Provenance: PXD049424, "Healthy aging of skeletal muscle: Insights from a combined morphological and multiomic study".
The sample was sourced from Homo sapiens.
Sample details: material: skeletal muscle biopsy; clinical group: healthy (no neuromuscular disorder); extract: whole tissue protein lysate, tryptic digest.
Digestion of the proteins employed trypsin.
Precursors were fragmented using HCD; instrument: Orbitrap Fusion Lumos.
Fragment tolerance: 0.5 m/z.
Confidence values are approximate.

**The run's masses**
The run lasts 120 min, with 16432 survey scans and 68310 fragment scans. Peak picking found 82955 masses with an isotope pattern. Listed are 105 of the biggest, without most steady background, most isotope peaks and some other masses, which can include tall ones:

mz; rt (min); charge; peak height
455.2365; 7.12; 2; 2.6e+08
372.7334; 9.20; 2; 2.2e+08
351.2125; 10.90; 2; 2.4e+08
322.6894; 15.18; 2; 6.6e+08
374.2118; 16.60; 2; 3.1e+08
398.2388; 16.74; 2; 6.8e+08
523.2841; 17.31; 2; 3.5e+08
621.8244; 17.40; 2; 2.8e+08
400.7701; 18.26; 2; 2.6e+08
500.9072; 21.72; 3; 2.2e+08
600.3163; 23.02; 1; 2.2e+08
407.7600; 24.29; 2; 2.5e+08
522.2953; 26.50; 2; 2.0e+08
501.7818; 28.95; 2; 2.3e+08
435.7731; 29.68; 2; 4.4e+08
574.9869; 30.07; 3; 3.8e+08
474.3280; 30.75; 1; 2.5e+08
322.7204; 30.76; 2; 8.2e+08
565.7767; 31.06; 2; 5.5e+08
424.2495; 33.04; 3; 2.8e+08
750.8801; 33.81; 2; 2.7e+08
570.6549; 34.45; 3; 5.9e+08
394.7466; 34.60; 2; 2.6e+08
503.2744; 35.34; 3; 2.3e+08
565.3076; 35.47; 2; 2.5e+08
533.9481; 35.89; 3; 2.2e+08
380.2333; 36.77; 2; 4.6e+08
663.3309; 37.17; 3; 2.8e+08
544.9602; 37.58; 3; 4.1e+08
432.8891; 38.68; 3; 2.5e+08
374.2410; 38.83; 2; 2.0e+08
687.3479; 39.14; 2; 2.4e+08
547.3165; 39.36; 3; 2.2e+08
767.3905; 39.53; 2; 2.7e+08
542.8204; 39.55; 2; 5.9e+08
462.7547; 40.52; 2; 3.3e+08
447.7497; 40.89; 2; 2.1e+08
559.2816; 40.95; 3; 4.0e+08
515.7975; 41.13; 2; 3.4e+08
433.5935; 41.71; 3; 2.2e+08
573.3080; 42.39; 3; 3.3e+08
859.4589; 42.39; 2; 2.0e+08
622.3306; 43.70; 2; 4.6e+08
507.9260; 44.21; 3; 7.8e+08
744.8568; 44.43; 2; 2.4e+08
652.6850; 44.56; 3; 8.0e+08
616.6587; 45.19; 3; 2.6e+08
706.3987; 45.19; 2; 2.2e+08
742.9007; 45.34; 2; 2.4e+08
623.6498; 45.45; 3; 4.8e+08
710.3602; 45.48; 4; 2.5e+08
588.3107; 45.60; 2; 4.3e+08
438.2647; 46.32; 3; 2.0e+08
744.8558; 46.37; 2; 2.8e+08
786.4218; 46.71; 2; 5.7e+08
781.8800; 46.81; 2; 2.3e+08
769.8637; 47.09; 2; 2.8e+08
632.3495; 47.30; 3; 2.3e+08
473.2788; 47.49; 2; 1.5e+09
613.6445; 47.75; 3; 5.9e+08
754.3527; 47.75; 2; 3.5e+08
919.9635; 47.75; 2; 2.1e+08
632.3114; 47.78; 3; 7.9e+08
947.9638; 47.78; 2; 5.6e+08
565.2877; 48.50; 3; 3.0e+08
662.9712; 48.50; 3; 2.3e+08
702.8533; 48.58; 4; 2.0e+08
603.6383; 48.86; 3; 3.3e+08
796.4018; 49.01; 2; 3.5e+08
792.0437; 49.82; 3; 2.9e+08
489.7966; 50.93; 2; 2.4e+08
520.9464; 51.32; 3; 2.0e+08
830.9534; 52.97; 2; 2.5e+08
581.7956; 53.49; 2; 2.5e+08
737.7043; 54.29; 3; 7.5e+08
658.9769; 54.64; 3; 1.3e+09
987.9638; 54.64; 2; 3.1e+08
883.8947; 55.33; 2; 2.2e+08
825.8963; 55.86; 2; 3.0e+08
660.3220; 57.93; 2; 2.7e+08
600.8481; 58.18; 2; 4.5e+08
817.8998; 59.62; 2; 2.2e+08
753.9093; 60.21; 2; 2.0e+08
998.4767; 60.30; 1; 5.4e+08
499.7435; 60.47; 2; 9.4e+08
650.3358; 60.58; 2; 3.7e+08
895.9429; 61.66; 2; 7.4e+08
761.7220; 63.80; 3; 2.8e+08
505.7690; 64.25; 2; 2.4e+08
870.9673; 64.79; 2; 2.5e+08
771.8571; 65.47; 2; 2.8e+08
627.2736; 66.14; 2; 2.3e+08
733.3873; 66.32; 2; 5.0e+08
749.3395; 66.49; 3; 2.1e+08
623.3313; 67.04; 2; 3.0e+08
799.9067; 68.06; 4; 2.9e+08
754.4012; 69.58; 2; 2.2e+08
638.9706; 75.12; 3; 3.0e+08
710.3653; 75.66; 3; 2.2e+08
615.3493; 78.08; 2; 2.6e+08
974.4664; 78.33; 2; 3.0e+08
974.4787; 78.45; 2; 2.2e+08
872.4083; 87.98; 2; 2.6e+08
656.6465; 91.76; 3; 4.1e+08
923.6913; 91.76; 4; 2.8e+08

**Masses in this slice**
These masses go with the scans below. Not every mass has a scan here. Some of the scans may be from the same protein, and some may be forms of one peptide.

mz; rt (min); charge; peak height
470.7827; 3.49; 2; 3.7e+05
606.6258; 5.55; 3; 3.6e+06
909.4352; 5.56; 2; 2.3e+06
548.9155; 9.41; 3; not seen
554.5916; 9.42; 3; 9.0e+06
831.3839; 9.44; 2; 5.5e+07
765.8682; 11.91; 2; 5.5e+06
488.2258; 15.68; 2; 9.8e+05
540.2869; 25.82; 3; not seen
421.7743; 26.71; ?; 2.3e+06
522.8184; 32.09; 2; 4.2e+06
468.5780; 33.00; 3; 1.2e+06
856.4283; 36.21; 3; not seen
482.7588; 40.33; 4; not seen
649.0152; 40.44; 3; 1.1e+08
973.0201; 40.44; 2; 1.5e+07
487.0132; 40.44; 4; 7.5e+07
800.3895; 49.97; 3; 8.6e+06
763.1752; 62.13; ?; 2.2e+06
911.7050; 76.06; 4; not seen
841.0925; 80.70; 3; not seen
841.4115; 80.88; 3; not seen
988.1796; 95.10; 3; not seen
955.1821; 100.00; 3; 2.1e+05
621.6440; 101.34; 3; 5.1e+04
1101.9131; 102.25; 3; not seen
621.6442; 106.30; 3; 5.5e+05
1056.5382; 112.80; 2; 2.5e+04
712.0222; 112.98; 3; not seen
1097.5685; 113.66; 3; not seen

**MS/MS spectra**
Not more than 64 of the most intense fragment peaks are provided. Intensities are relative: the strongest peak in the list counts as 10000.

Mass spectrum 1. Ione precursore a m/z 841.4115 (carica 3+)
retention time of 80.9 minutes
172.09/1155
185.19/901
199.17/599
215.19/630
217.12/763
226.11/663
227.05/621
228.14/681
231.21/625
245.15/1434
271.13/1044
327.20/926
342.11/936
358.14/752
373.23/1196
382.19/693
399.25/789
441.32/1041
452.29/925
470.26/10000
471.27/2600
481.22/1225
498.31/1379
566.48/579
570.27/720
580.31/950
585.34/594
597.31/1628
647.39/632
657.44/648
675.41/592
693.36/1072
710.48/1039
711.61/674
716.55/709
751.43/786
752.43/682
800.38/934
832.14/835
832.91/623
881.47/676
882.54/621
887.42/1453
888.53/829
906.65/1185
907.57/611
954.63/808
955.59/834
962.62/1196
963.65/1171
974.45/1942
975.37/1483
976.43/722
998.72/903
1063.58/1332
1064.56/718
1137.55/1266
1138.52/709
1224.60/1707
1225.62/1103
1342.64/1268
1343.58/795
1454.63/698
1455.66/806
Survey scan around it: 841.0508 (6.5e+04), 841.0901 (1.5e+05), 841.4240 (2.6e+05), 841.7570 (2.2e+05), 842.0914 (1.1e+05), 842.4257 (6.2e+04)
What each peak is:
mz,ion
172.09,b2
271.13,b3
373.23,y3
382.19,b4-NH3
399.25,b4
452.29,y4-H2O
470.26,y4
471.27,y4 M+1
481.22,b5-NH3
498.31,b5
580.31,b6-NH3
585.34,y5
597.31,b6
693.36,b13^2 or b7-NH3
710.48,b7
800.38,y7
887.42,y8
888.53,y8 M+1
906.65,y16^2
954.63,b9
974.45,y9
975.37,y9 M+1
1137.55,y10
1138.52,y10 M+1
1224.60,y11
1225.62,y11 M+1
1454.63,y13
Peptide call: GNVQVVIPFLTESYSSSQDPPEK via the M+1 peak
Match probability: 40%
Could also be: nothing close
From: Ubiquitin-like modifier-activating enzyme 1 (UBA1, P22314), if the peptide is right

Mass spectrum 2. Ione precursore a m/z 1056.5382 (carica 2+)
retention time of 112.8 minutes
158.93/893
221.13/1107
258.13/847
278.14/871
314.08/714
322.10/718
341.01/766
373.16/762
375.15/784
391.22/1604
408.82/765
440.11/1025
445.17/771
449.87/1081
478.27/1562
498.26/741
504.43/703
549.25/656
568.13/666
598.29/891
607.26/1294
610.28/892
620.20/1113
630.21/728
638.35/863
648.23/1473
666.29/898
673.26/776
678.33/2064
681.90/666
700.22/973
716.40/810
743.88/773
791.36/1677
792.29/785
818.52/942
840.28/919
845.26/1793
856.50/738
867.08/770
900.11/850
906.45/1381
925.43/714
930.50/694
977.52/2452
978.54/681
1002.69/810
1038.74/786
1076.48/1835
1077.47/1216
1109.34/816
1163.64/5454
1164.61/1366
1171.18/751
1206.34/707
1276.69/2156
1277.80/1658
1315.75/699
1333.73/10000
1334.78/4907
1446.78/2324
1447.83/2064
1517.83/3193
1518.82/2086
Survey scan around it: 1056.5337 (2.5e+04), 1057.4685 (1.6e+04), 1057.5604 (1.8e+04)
What each peak is:
mz,ion
221.13,b2
278.14,y2
322.10,b3
373.16,y3-H2O
391.22,y3
478.27,y4
607.26,y5
638.35,a6
648.23,b6-H2O
666.29,b6
678.33,y6
791.36,y7
792.29,y7 M+1
818.52,b8-H2O
906.45,y8
977.52,y9
978.54,y9 M+1
1076.48,y10
1077.47,y10 M+1
1163.64,y11
1164.61,y11 M+1
1276.69,y12
1277.80,y12 M+1
1315.75,y13-H2O
1333.73,y13
1334.78,y13 M+1
1446.78,y14
1447.83,y14 M+1
1517.83,y15
1518.82,y15 M+1
Peptide call: GYTSWAIGLSVADLAESIMK
Match probability: 99%
Could also be: nothing close
From: L-lactate dehydrogenase A chain (LDHA, P00338)

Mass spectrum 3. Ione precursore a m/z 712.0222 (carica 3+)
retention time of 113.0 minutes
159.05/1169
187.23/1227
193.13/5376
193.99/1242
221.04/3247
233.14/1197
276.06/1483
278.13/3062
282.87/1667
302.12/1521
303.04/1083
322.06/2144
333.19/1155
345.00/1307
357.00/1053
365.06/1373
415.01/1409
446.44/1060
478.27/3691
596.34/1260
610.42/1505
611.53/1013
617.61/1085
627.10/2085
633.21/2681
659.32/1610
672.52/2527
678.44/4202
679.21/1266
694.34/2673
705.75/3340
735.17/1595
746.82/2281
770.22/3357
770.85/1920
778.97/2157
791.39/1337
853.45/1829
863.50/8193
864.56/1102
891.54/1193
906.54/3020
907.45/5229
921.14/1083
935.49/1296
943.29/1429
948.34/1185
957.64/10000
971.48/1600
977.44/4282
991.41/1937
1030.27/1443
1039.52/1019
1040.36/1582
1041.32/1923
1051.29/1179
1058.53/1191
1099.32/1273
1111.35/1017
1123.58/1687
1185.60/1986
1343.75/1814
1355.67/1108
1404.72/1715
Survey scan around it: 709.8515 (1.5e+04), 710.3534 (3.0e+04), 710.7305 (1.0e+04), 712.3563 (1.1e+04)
What each peak is: -
Peptide call: not identified

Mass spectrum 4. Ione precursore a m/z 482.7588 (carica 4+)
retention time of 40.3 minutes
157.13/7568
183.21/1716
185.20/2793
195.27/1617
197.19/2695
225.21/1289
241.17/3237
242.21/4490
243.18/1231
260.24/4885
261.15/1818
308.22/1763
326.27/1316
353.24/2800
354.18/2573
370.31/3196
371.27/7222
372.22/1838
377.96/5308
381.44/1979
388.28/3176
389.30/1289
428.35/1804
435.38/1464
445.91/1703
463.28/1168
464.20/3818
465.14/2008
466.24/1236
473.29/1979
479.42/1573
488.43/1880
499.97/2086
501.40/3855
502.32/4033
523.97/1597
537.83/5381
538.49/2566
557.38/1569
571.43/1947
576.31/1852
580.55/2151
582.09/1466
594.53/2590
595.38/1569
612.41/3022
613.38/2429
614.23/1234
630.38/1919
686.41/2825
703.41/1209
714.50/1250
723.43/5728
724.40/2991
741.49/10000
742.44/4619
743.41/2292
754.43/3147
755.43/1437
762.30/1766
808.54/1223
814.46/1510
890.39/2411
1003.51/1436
What each peak is: -
Peptide call: not identified

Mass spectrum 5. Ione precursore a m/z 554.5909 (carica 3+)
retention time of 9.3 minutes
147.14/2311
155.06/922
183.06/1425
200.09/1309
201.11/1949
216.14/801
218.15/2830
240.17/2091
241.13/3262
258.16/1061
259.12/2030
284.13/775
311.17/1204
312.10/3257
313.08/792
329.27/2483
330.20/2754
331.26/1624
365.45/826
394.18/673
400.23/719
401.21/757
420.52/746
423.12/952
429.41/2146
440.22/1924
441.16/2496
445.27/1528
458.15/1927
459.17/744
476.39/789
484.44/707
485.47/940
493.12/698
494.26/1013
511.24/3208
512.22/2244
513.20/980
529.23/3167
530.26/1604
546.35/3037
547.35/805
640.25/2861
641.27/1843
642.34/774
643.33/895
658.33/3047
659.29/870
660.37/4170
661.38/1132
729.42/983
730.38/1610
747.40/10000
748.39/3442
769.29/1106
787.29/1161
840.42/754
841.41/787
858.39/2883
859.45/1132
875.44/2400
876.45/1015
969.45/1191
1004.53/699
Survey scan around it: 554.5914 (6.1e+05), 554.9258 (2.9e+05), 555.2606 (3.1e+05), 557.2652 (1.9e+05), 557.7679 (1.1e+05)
What each peak is:
mz,ion
147.14,y1
183.06,b2-NH3
200.09,b2
201.11,y2-NH3
218.15,y2
311.17,b3-H2O
312.10,b3-NH3
329.27,b3
331.26,y3
394.18,b7^2
429.41,y8-H2O^2
440.22,b4-H2O
441.16,b4-NH3
445.27,y4
458.15,b4
459.17,b4 M+1
511.24,b5-H2O
529.23,b5
546.35,y5
547.35,y5 M+1
640.25,b6-H2O
643.33,y6-NH3
658.33,b6
659.29,b6 M+1
660.37,y6
661.38,y6 M+1
729.42,y7-H2O
730.38,y7-NH3
747.40,y7
748.39,y7 M+1
769.29,b7-H2O
787.29,b7
858.39,y8-NH3
859.45,y8-NH3 M+1
875.44,y8
876.45,y8 M+1
1004.53,y9
Peptide call: QAEEAEEQSNTNLAK
Match probability: 99%
Could also be: nothing close
From: Myosin-2 (MYH2, Q9UKX2)

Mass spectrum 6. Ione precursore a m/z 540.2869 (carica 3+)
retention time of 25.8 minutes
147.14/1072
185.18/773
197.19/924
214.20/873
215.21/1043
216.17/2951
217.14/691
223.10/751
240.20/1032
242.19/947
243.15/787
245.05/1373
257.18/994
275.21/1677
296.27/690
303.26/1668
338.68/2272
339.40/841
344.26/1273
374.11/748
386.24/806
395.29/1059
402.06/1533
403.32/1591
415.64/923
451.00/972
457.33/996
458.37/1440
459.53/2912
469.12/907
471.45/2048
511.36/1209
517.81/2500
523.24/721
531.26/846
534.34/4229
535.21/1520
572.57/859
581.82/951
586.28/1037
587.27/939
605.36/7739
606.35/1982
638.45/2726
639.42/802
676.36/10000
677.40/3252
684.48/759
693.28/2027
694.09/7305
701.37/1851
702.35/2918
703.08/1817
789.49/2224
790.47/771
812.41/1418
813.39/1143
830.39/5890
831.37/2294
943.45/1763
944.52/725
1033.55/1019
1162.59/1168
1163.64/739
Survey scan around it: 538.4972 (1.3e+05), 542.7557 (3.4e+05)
What each peak is:
mz,ion
147.14,y1
216.17,b2
257.18,y2-H2O
275.21,y2
303.26,y5^2
338.68,y6^2
344.26,b3
386.24,y3-NH3
395.29,y7^2
403.32,y3
415.64,b7^2
457.33,b4
534.34,y4
535.21,y4 M+1
581.82,y10^2
586.28,b5
605.36,y5
606.35,y5 M+1
638.45,y11^2
676.36,y6
677.40,y6 M+1
684.48,b6-NH3
701.37,b6
702.35,y12^2
789.49,y7
790.47,y7 M+1
812.41,b7-H2O
830.39,b7
831.37,b7 M+1
943.45,b8
944.52,b8 M+1
1033.55,y9
1162.59,y10
1163.64,y10 M+1
Peptide call: SKQLEDELAAMQKK
Match probability: 99%
Could also be: nothing close
From: Tropomyosin alpha-3 chain (TPM3, P06753)

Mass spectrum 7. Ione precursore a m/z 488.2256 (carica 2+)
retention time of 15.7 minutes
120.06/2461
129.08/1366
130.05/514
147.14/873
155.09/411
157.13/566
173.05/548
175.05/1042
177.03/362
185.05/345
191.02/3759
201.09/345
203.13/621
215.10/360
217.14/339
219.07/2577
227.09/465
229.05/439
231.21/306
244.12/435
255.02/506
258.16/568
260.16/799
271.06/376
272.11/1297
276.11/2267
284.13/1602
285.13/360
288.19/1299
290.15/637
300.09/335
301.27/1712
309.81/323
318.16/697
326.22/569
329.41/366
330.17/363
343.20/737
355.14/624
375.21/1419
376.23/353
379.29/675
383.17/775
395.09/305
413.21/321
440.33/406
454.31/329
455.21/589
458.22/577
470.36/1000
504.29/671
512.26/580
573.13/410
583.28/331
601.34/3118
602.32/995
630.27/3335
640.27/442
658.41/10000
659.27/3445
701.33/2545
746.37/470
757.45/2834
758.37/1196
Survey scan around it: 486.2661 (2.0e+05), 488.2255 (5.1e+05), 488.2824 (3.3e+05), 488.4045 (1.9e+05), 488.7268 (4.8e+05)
What each peak is:
mz,ion
129.08,y1-H2O
147.14,y1
191.02,a2
201.09,b2-H2O
219.07,b2
258.16,y2-H2O
276.11,y2
290.15,a3
300.09,b3-H2O
301.27,y5^2
318.16,b3
375.21,y3 or b4
454.31,b5-H2O
504.29,y4
601.34,y5
602.32,y5 M+1
640.27,y6-H2O
658.41,y6
659.27,y6 M+1
757.45,y7
758.37,y7 M+1
Peptide call: DCVGPEVEK
Match probability: 90%
Could also be: nothing close
From: Phosphoglycerate kinase 1 (PGK1, P00558)

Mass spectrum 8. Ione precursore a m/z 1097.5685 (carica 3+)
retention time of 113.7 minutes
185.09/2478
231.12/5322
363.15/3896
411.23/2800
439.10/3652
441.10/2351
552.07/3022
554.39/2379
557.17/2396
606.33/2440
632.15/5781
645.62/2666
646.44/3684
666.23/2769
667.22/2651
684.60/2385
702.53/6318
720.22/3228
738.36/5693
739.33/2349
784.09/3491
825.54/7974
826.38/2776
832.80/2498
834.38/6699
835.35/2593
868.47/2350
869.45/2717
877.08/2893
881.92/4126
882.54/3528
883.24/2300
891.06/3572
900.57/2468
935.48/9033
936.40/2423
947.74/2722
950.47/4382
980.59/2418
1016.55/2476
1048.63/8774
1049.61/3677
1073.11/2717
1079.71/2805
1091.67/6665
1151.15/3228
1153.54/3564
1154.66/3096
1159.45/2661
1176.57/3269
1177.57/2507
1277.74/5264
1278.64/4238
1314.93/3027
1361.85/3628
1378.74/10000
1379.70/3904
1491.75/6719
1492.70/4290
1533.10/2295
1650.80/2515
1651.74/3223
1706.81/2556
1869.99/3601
What each peak is:
mz,ion
363.15,y3
666.23,b6-H2O
684.60,b6
720.22,y6
738.36,b7-NH3
739.33,b7-NH3 M+1
784.09,b14-H2O^2
834.38,y7
835.35,y7 M+1
868.47,b8
891.06,b16-H2O^2
935.48,y8
936.40,y8 M+1
947.74,b17-H2O^2
1048.63,y9
1049.61,y9 M+1
1079.71,y19-H2O^2
1091.67,p-H2O^3
1159.45,y10-NH3
1176.57,y10
1177.57,y10 M+1
1277.74,y11
1278.64,y11 M+1
1378.74,y12
1379.70,y12 M+1
1491.75,y13
1492.70,y13 M+1
1533.10,y27^2
Peptide call: QPTELDALVFGHLYTILTTQLTNDELSEK via the M+1 peak
Match probability: 75%
Could also be: QPTELDALVFGHLYTILTTQ[Deamidated]LTNDELSEK, 5%; QPTELDALVFGHLYTILTTQLTN[Deamidated]DELSEK, 5%
From: Metaxin-2 (MTX2, O75431)

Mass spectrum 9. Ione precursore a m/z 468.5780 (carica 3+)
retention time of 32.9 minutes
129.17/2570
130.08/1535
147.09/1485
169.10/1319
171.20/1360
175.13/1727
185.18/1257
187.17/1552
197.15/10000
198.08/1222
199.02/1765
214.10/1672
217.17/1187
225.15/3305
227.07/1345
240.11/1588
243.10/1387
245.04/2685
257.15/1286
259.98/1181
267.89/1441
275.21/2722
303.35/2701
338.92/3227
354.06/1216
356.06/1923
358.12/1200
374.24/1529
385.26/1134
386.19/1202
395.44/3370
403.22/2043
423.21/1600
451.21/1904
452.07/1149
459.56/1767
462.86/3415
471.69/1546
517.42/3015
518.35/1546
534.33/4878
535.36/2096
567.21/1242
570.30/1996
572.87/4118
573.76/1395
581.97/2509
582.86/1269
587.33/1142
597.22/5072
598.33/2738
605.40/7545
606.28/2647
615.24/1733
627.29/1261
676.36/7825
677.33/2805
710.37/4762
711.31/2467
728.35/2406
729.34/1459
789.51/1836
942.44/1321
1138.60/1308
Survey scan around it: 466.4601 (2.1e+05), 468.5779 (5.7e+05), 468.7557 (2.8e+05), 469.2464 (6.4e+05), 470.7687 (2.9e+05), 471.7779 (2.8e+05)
Relative to scan 6, this peptide measures about 215.13 Da lighter. The peaks in common include that scan's y4, y5, y5^2, y6, y6^2, y7, y7^2 and y10^2. Shifted by that mass: scan 6's b7 to 615.24 (b5 here), b8 to 728.35 (b6 here).
What each peak is:
mz,ion
147.09,y1
214.10,a2
225.15,b2-NH3
267.89,y4^2
275.21,y2
303.35,y5^2
338.92,y6^2
385.26,y3-H2O
395.44,y7^2
403.22,y3
462.86,p-H2O^3
517.42,y9^2
534.33,y4
535.36,y4 M+1
572.87,y10-H2O^2
581.97,y10^2
597.22,b5-H2O
605.40,y5
606.28,y5 M+1
615.24,b5
676.36,y6
677.33,y6 M+1
710.37,b6-H2O
711.31,b6-H2O M+1
728.35,b6
729.34,b6 M+1
789.51,y7
Peptide call: QLEDELAAMQKK
Match probability: 99%
Could also be: nothing close
From: Tropomyosin alpha-3 chain (TPM3, P06753)

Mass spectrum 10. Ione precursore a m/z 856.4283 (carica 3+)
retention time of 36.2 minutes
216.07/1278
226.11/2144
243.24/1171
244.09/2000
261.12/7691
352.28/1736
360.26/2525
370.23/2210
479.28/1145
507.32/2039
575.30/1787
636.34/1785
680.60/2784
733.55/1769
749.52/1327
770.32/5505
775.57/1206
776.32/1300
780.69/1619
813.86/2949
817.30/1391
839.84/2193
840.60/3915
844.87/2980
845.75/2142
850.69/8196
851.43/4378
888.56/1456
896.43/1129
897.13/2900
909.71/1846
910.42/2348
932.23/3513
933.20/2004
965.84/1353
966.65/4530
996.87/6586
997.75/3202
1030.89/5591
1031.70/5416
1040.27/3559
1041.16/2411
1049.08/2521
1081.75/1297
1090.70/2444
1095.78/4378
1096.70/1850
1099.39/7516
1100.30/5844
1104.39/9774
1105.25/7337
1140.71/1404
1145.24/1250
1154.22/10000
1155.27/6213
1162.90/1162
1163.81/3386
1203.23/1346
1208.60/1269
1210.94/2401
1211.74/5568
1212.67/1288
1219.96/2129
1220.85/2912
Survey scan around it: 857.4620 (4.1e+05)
What each peak is:
mz,ion
243.24,y2-H2O
244.09,y2-NH3
261.12,y2
352.28,b3-H2O
360.26,y3
370.23,b3
479.28,a4
507.32,b4
575.30,y5
636.34,b5
680.60,y12^2
749.52,b6
775.57,y7
780.69,y14^2
839.84,b14^2
844.87,y15^2
888.56,y8
896.43,b15^2
909.71,y16^2
932.23,b16^2
965.84,y17^2
996.87,b17^2
1030.89,y18^2
1040.27,b18^2
1099.39,y19^2
1104.39,b19^2
1210.94,b21^2 or y21-H2O^2
1219.96,y21^2
Peptide call: KLQHELEEAEERADIAESQVNK via the M+1 peak
Match probability: 45%
Could also be: nothing close
From: Myosin-2 (MYH2, Q9UKX2) (or a close relative), if the peptide is right

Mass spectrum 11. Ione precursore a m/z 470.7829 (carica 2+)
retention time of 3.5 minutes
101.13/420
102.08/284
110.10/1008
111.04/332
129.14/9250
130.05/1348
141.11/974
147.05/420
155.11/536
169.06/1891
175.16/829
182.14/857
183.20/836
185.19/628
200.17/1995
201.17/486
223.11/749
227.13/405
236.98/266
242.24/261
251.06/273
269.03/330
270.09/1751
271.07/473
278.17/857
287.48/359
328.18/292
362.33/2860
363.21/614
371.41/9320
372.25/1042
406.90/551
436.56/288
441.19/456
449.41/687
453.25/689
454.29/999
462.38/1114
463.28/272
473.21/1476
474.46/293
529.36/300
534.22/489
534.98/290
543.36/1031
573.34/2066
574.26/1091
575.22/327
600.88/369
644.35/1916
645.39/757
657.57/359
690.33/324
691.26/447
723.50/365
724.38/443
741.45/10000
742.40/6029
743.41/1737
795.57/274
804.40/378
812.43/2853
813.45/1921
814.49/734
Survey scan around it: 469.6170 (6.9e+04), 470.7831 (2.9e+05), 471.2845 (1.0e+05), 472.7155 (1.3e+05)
What each peak is:
mz,ion
101.13,a1
175.16,y1
182.14,b2-H2O
200.17,b2
278.17,y5-H2O^2
362.33,y7-H2O^2
371.41,y7^2
454.29,y4-H2O
573.34,y5
644.35,y6
645.39,y6 M+1
723.50,y7-H2O
724.38,y7-NH3
741.45,y7
742.40,y7 M+1
812.43,y8
813.45,y8 M+1
Peptide call: KAPATPVTR
Match probability: 99%
Could also be: nothing close
From: Nascent polypeptide-associated complex subunit alpha, muscle-specific form (NACA, E9PAV3)

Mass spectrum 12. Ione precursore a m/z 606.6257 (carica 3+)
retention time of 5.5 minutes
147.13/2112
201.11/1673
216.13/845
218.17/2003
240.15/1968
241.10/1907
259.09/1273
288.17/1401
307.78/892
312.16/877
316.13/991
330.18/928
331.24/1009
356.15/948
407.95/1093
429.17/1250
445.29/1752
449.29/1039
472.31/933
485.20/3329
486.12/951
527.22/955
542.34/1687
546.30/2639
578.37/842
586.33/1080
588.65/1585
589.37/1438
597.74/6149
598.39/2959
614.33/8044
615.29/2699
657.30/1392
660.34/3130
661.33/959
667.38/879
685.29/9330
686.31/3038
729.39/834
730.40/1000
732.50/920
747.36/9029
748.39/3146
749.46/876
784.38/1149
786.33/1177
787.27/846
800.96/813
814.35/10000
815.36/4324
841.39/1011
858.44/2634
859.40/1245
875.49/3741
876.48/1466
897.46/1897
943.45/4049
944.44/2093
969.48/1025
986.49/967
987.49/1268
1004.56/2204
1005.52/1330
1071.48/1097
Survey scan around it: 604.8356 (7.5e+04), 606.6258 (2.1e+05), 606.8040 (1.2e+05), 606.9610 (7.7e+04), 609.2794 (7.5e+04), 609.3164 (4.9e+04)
Relative to scan 5, this peptide measures about 156.10 Da heavier. Recurring here: that scan's y2, y3, y4, y5, y6, y7, y8 and y9. Shifted by that mass: that scan's b2 to 356.15 (b3 here), b3 to 485.20 (b4 here), b4 to 614.33 (b5 here), b5 to 685.29 (b6 here), b6 to 814.35 (b7 here).
What each peak is:
mz,ion
147.13,y1
201.11,y2-NH3
218.17,y2
307.78,b5^2
331.24,y3
356.15,b3
407.95,b7^2
445.29,y4
472.31,b8^2
485.20,b4
486.12,b4 M+1
527.22,b9-H2O^2
546.30,y5
586.33,a5
614.33,b5
615.29,b5 M+1
657.30,a6
660.34,y6
661.33,y6 M+1
667.38,y12^2 or b6-H2O
685.29,b6
686.31,b6 M+1
729.39,y7-H2O
730.40,y7-NH3
747.36,y7
748.39,y7 M+1
800.96,b14^2
814.35,b7
815.36,b7 M+1
858.44,y8-NH3
859.40,y8-NH3 M+1
875.49,y8
876.48,y8 M+1
943.45,b8
944.44,b8 M+1
987.49,y9-NH3
1004.56,y9
1005.52,y9 M+1
1071.48,b9
Peptide call: RQAEEAEEQSNTNLAK
Match probability: 99%
Could also be: nothing close
From: Myosin-2 (MYH2, Q9UKX2)

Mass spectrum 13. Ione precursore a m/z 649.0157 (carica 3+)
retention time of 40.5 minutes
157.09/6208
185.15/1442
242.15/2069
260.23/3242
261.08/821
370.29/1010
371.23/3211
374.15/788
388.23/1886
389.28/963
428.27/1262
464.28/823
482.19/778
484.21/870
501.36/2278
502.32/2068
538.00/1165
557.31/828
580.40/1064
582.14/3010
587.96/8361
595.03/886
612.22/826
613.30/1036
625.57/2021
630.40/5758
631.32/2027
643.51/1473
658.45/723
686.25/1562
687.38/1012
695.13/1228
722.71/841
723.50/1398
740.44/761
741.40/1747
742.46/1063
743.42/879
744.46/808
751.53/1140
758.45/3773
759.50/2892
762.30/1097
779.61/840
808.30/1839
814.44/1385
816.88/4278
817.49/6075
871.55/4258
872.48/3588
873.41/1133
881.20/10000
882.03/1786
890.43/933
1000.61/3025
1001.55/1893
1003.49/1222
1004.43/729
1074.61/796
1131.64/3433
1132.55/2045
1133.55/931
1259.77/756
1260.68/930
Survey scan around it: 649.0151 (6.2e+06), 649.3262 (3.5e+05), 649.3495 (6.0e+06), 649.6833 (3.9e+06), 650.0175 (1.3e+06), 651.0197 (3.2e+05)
What each peak is:
mz,ion
157.09,a2 or b3^2
185.15,b2
260.23,y2
370.29,y3-H2O
371.23,y3-NH3
388.23,y3
428.27,b4
482.19,b12^3
501.36,y4
538.00,b9^2
557.31,b5
587.96,y14^3
625.57,y15^3
630.40,y5
631.32,y5 M+1
695.13,y11^2
740.44,y6-H2O
741.40,y6-NH3
742.46,y6-NH3 M+1
758.45,y6
779.61,b13^2
814.44,b7
816.88,y13^2
871.55,y7
881.20,y14^2
1000.61,y8
1001.55,y8 M+1
1074.61,b9
1131.64,y9
1132.55,y9 M+1
1259.77,y10
Peptide call: ALKDEEKMELQEIQLK
Match probability: 99%
Could also be: nothing close
From: Tropomyosin alpha-3 chain (TPM3, P06753)

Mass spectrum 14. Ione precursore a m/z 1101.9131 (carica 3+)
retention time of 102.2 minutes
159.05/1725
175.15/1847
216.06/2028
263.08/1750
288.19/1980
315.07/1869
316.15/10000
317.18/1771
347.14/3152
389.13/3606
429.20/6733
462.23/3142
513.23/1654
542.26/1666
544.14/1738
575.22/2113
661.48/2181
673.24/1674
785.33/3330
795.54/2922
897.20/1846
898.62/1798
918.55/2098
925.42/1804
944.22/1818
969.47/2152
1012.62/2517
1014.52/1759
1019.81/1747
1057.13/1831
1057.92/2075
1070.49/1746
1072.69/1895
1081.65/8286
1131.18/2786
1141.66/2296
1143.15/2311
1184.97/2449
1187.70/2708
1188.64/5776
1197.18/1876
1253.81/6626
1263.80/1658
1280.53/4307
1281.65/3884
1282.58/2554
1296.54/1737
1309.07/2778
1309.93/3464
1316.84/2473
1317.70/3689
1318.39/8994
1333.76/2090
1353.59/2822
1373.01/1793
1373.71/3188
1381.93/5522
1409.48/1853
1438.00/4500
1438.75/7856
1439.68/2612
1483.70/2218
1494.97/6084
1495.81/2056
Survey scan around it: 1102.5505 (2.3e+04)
What each peak is:
mz,ion
159.05,imm(W)
288.19,a2 or y5^2
316.15,b2
347.14,y3
429.20,b3
462.23,y4
542.26,b4
575.22,y5
795.54,y7
1012.62,b17^2
1070.49,y9
1072.69,y19-H2O^2
1081.65,y19^2
1131.18,y20^2
1253.81,y22^2
1280.53,y11
1281.65,y11 M+1
1317.70,y23^2
1381.93,y24^2
1409.48,y12
1438.00,y25^2
1494.97,y26^2
Peptide call: WELLQQMNVGTRPIN[Deamidated]LEPIFQGYIDSLK
Match probability: 85%
Could also be: nothing close
From: Keratin, type II cytoskeletal 2 epidermal (KRT2, P35908) (or a close relative), a common contaminant

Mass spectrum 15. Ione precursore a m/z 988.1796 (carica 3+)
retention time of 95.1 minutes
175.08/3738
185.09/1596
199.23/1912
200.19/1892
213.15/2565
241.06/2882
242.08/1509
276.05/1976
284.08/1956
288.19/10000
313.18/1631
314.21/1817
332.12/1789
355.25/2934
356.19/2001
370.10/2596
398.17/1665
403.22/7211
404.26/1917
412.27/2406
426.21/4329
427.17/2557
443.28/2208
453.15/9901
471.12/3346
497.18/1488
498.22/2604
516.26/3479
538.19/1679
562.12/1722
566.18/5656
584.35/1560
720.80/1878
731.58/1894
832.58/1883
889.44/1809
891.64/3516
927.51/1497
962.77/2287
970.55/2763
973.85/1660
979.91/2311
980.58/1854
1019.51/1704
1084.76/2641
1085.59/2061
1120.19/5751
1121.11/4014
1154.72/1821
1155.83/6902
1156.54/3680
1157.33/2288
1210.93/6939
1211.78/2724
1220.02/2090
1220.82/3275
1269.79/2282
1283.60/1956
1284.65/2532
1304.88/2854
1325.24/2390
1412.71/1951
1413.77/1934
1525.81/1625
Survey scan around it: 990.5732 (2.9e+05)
What each peak is: -
Peptide call: no peptide assigned

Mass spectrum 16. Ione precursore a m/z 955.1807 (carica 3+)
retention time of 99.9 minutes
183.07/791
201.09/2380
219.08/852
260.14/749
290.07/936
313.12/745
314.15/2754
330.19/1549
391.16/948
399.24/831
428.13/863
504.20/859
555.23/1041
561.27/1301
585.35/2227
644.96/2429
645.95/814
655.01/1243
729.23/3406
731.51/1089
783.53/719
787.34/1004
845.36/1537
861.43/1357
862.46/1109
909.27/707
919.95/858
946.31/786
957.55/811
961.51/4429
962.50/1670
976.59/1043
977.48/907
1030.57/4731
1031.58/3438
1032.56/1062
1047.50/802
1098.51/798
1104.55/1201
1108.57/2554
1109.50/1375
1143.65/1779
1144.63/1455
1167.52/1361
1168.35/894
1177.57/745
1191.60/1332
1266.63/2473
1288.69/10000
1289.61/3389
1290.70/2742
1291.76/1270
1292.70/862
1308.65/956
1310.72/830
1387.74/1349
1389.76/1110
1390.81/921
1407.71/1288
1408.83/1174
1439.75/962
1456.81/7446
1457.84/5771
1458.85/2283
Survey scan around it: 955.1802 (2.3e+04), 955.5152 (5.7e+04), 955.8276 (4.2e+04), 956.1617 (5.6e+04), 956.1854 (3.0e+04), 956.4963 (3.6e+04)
What each peak is:
mz,ion
391.16,b4
504.20,b5
561.27,y5
655.01,b12^2
729.23,y14^2
731.51,y7
845.36,b8-NH3 or y8
861.43,b16^2
909.27,b17-NH3^2
946.31,b18^2
961.51,b9
962.50,b9 M+1
1030.57,y10
1031.58,y10 M+1
1108.57,b10
1109.50,b10 M+1
1143.65,y11
1144.63,y11 M+1
1308.65,b12
1389.76,b13-H2O
1390.81,b13-H2O M+1
1407.71,b13
1408.83,b13 M+1
1439.75,y14-NH3
1456.81,y14
1457.84,y14 M+1
Peptide call: GLYGIKDDVFLSVPCILGQNGISDLVK
Match probability: 90%
Could also be: nothing close
From: L-lactate dehydrogenase A chain (LDHA, P00338)

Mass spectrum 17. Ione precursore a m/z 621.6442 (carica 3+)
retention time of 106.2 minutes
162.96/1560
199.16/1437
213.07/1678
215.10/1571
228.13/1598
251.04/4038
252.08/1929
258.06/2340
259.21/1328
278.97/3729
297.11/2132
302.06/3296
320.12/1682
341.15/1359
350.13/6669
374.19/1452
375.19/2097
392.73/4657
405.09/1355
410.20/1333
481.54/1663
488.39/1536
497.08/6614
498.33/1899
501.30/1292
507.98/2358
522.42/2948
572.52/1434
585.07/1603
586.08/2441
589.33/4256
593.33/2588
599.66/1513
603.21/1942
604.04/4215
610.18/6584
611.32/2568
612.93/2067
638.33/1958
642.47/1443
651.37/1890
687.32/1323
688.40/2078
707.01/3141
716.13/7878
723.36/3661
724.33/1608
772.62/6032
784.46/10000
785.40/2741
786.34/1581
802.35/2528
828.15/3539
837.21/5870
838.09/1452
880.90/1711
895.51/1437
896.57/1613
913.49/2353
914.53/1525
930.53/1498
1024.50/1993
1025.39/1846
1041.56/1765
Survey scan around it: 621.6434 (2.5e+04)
What each peak is:
mz,ion
162.96,a2
302.06,b3-H2O
320.12,b3
374.19,y3
488.39,y4
522.42,y9^2 or b9-H2O^2
589.33,y5
651.37,y11^2
688.40,y6 or b12^2
716.13,y12^2
772.62,y13^2
802.35,y7 or b14^2
837.21,y14^2
880.90,y15^2
930.53,y8
Peptide call: CSELEEELKNVTNNLK
Match probability: 90%
Could also be: nothing close
From: Tropomyosin alpha-3 chain (TPM3, P06753)

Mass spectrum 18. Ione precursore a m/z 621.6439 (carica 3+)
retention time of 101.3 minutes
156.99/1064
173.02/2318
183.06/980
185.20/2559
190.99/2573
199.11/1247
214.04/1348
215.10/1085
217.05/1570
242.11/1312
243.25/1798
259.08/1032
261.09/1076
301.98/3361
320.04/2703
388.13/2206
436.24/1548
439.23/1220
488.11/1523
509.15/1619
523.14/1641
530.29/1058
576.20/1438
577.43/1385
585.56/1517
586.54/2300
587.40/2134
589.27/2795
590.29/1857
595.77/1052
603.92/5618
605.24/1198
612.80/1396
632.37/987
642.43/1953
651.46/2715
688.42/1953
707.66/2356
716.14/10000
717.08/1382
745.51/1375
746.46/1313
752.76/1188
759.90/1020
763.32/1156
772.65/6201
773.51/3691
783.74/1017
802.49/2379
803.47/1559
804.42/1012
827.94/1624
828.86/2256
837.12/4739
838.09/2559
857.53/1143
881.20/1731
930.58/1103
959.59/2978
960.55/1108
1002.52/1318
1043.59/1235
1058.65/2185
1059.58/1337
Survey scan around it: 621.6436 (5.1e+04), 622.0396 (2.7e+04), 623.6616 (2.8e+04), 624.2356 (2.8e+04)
Same precursor as scan 17, but 5 min earlier. Shared peaks include that scan's b3, y4, y5, y8, y11^2, y12^2, y13^2 and y14^2.
What each peak is:
mz,ion
173.02,b2-H2O
190.99,b2
242.11,y2-H2O
301.98,b3-H2O
320.04,b3
488.11,y4
589.27,y5
651.46,y11^2
688.42,y6 or b12^2
716.14,y12^2
745.51,b13^2
772.65,y13^2
802.49,y7 or b14^2
837.12,y14^2
930.58,y8
1043.59,y9
Peptide call: CSELEEELKNVTNNLK
Match probability: 90%
Could also be: nothing close
From: Tropomyosin alpha-3 chain (TPM3, P06753)

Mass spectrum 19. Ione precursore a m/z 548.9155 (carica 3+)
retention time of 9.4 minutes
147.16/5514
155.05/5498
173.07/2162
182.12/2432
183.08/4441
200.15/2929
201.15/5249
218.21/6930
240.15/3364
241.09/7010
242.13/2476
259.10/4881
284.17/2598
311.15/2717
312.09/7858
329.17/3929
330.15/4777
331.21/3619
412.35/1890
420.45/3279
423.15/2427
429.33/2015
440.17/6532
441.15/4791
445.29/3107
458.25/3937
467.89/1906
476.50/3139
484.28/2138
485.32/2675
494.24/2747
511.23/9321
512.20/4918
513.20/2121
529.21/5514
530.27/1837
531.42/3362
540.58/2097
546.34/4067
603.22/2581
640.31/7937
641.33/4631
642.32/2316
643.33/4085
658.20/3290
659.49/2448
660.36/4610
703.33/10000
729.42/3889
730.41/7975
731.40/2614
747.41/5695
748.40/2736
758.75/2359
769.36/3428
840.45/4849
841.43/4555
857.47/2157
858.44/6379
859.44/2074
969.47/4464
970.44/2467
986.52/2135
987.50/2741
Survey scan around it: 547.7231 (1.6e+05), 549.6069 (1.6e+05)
Relative to scan 5, the neutral mass is about 17.03 Da lighter. Shared peaks include scan 5's y1, y2, y3, y4, y5, y6 and y7. Moved by the same mass: scan 5's b2 to 183.08, b3 to 312.09.
What each peak is:
mz,ion
147.16,y1
155.05,a2
183.08,b2
200.15,y2-H2O
218.21,y2
284.17,a3
312.09,b3
331.21,y3
423.15,b4-H2O
429.33,y8-H2O^2
445.29,y4
484.28,b9-H2O^2 or a5
546.34,y5
603.22,y11^2
660.36,y6
747.41,y7
748.40,y7 M+1
857.47,y8-H2O
986.52,y9-H2O
987.50,y9-NH3
Peptide call: [Gln->pyro-Glu]-QAEEAEEQSNTNLAK
Match probability: 99%
Could also be: nothing close
From: Myosin-2 (MYH2, Q9UKX2)

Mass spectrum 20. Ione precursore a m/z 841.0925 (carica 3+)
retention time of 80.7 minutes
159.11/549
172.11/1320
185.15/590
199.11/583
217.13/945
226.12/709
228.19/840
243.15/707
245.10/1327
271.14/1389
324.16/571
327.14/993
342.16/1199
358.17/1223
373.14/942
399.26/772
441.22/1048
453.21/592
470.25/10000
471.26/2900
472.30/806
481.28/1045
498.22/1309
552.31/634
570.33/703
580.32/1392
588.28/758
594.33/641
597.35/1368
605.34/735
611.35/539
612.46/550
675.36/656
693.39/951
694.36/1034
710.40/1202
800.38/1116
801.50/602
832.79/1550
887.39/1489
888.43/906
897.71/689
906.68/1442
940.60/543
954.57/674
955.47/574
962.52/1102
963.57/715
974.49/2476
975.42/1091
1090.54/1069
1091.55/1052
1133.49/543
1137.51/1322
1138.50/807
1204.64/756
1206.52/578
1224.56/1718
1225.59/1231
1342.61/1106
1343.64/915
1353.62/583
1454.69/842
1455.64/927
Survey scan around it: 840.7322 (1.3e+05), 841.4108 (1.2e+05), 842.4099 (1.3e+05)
What each peak is:
mz,ion
172.11,b2
243.15,a3
271.14,b3
373.14,y3
399.26,b4
453.21,y4-NH3
470.25,y4
471.26,y4 M+1
481.28,b5-NH3
498.22,b5
580.32,b6-NH3
597.35,b6
710.40,b7
800.38,y7
801.50,y7 M+1
887.39,y8
888.43,y8 M+1
906.68,y16^2
954.57,b9
974.49,y9
975.42,y9 M+1
1137.51,y10
1138.50,y10 M+1
1206.52,y11-H2O
1224.56,y11
1225.59,y11 M+1
1353.62,y12
1454.69,y13
1455.64,y13 M+1
Peptide call: GNVQVVIPFLTESYSSSQDPPEK
Match probability: 90%
Could also be: nothing close
From: Ubiquitin-like modifier-activating enzyme 1 (UBA1, P22314)

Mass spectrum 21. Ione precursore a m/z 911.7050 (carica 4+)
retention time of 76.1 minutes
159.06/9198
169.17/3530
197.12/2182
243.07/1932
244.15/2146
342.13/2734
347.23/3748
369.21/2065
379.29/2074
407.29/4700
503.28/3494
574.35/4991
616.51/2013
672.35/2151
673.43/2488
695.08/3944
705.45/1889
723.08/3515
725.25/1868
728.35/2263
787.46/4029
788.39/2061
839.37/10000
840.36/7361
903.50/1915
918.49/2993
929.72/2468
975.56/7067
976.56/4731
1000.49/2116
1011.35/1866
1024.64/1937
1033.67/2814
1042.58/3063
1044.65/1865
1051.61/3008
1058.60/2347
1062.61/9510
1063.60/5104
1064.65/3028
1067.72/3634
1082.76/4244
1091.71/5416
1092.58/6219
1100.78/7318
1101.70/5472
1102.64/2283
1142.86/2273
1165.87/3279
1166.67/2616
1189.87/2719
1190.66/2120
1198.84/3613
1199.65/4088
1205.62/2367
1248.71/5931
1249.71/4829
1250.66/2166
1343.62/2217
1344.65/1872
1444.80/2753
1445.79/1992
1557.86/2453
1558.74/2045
What each peak is:
mz,ion
159.06,imm(W)
347.23,y3
379.29,a4
407.29,b4
503.28,y5
574.35,y6
672.35,b19^3
673.43,y7
723.08,y14^2
787.46,y8
788.39,y8 M+1
839.37,b8
918.49,y9
975.56,y10
1044.65,y11-H2O
1062.61,y11
1063.60,y11 M+1
1091.71,b21-H2O^2
1100.78,b21^2
1189.87,b23-H2O^2
1198.84,b23^2
1248.71,y12
1249.71,y12 M+1
1444.80,y14
1445.79,y14 M+1
Peptide call: LGVHPLSC[+31.9898]HGWVLGEHGDSSVPVWSGMNVAGVSLK
Match probability: 35%
Could also be: nothing close
From: L-lactate dehydrogenase A chain (LDHA, P00338), if the peptide is right

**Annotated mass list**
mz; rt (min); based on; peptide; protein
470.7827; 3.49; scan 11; KAPATPVTR; NACA
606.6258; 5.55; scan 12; RQAEEAEEQSNTNLAK; MYH2
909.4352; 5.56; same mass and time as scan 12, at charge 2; RQAEEAEEQSNTNLAK; MYH2
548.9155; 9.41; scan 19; [Gln->pyro-Glu]-QAEEAEEQSNTNLAK; MYH2
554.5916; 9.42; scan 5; QAEEAEEQSNTNLAK; MYH2
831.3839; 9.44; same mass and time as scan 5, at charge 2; QAEEAEEQSNTNLAK; MYH2
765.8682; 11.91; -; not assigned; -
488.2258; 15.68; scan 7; DCVGPEVEK; PGK1
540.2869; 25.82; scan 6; SKQLEDELAAMQKK; TPM3
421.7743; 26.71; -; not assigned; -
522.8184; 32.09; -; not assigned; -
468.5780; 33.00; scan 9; QLEDELAAMQKK; TPM3
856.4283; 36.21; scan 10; KLQHELEEAEERADIAESQVNK via the M+1 peak (only a guess); MYH2 (or a close relative), if the peptide is right
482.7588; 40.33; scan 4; not assigned; -
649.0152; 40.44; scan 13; ALKDEEKMELQEIQLK; TPM3
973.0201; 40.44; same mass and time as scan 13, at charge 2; ALKDEEKMELQEIQLK; TPM3
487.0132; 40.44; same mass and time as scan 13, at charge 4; ALKDEEKMELQEIQLK; TPM3
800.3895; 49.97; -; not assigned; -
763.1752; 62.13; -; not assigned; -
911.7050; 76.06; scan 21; LGVHPLSC[+31.9898]HGWVLGEHGDSSVPVWSGMNVAGVSLK (only a guess); LDHA, if the peptide is right
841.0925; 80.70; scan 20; GNVQVVIPFLTESYSSSQDPPEK; UBA1
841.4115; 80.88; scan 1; GNVQVVIPFLTESYSSSQDPPEK via the M+1 peak (only a guess); UBA1, if the peptide is right
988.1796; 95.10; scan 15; not assigned; -
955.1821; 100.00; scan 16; GLYGIKDDVFLSVPCILGQNGISDLVK; LDHA
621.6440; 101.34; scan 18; CSELEEELKNVTNNLK; TPM3
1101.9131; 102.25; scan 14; WELLQQMNVGTRPIN[Deamidated]LEPIFQGYIDSLK; KRT2 (or a close relative), a contaminant
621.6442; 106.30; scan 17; CSELEEELKNVTNNLK; TPM3
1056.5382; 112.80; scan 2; GYTSWAIGLSVADLAESIMK; LDHA
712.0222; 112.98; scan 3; not assigned; -
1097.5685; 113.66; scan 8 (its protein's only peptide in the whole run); QPTELDALVFGHLYTILTTQLTNDELSEK via the M+1 peak (modification uncertain); MTX2 (rests on one peptide)

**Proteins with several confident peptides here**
- Scans 2 and 16: 2 peptides of L-lactate dehydrogenase A chain (LDHA, P00338). These scans cover residues 246-265 and 279-305 of its 332 residues. Scan 21 may belong here too.
- Scans 5, 12 and 19: 2 peptides of Myosin-2 (MYH2, Q9UKX2). These scans cover residues 1886-1901 of its 1941 residues. Scan 10 may belong here too.
- Scans 6, 9, 13, 17 and 18: 4 peptides of Tropomyosin alpha-3 chain (TPM3, P06753). These scans cover residues 37-50, 135-150 and 191-206 of its 285 residues.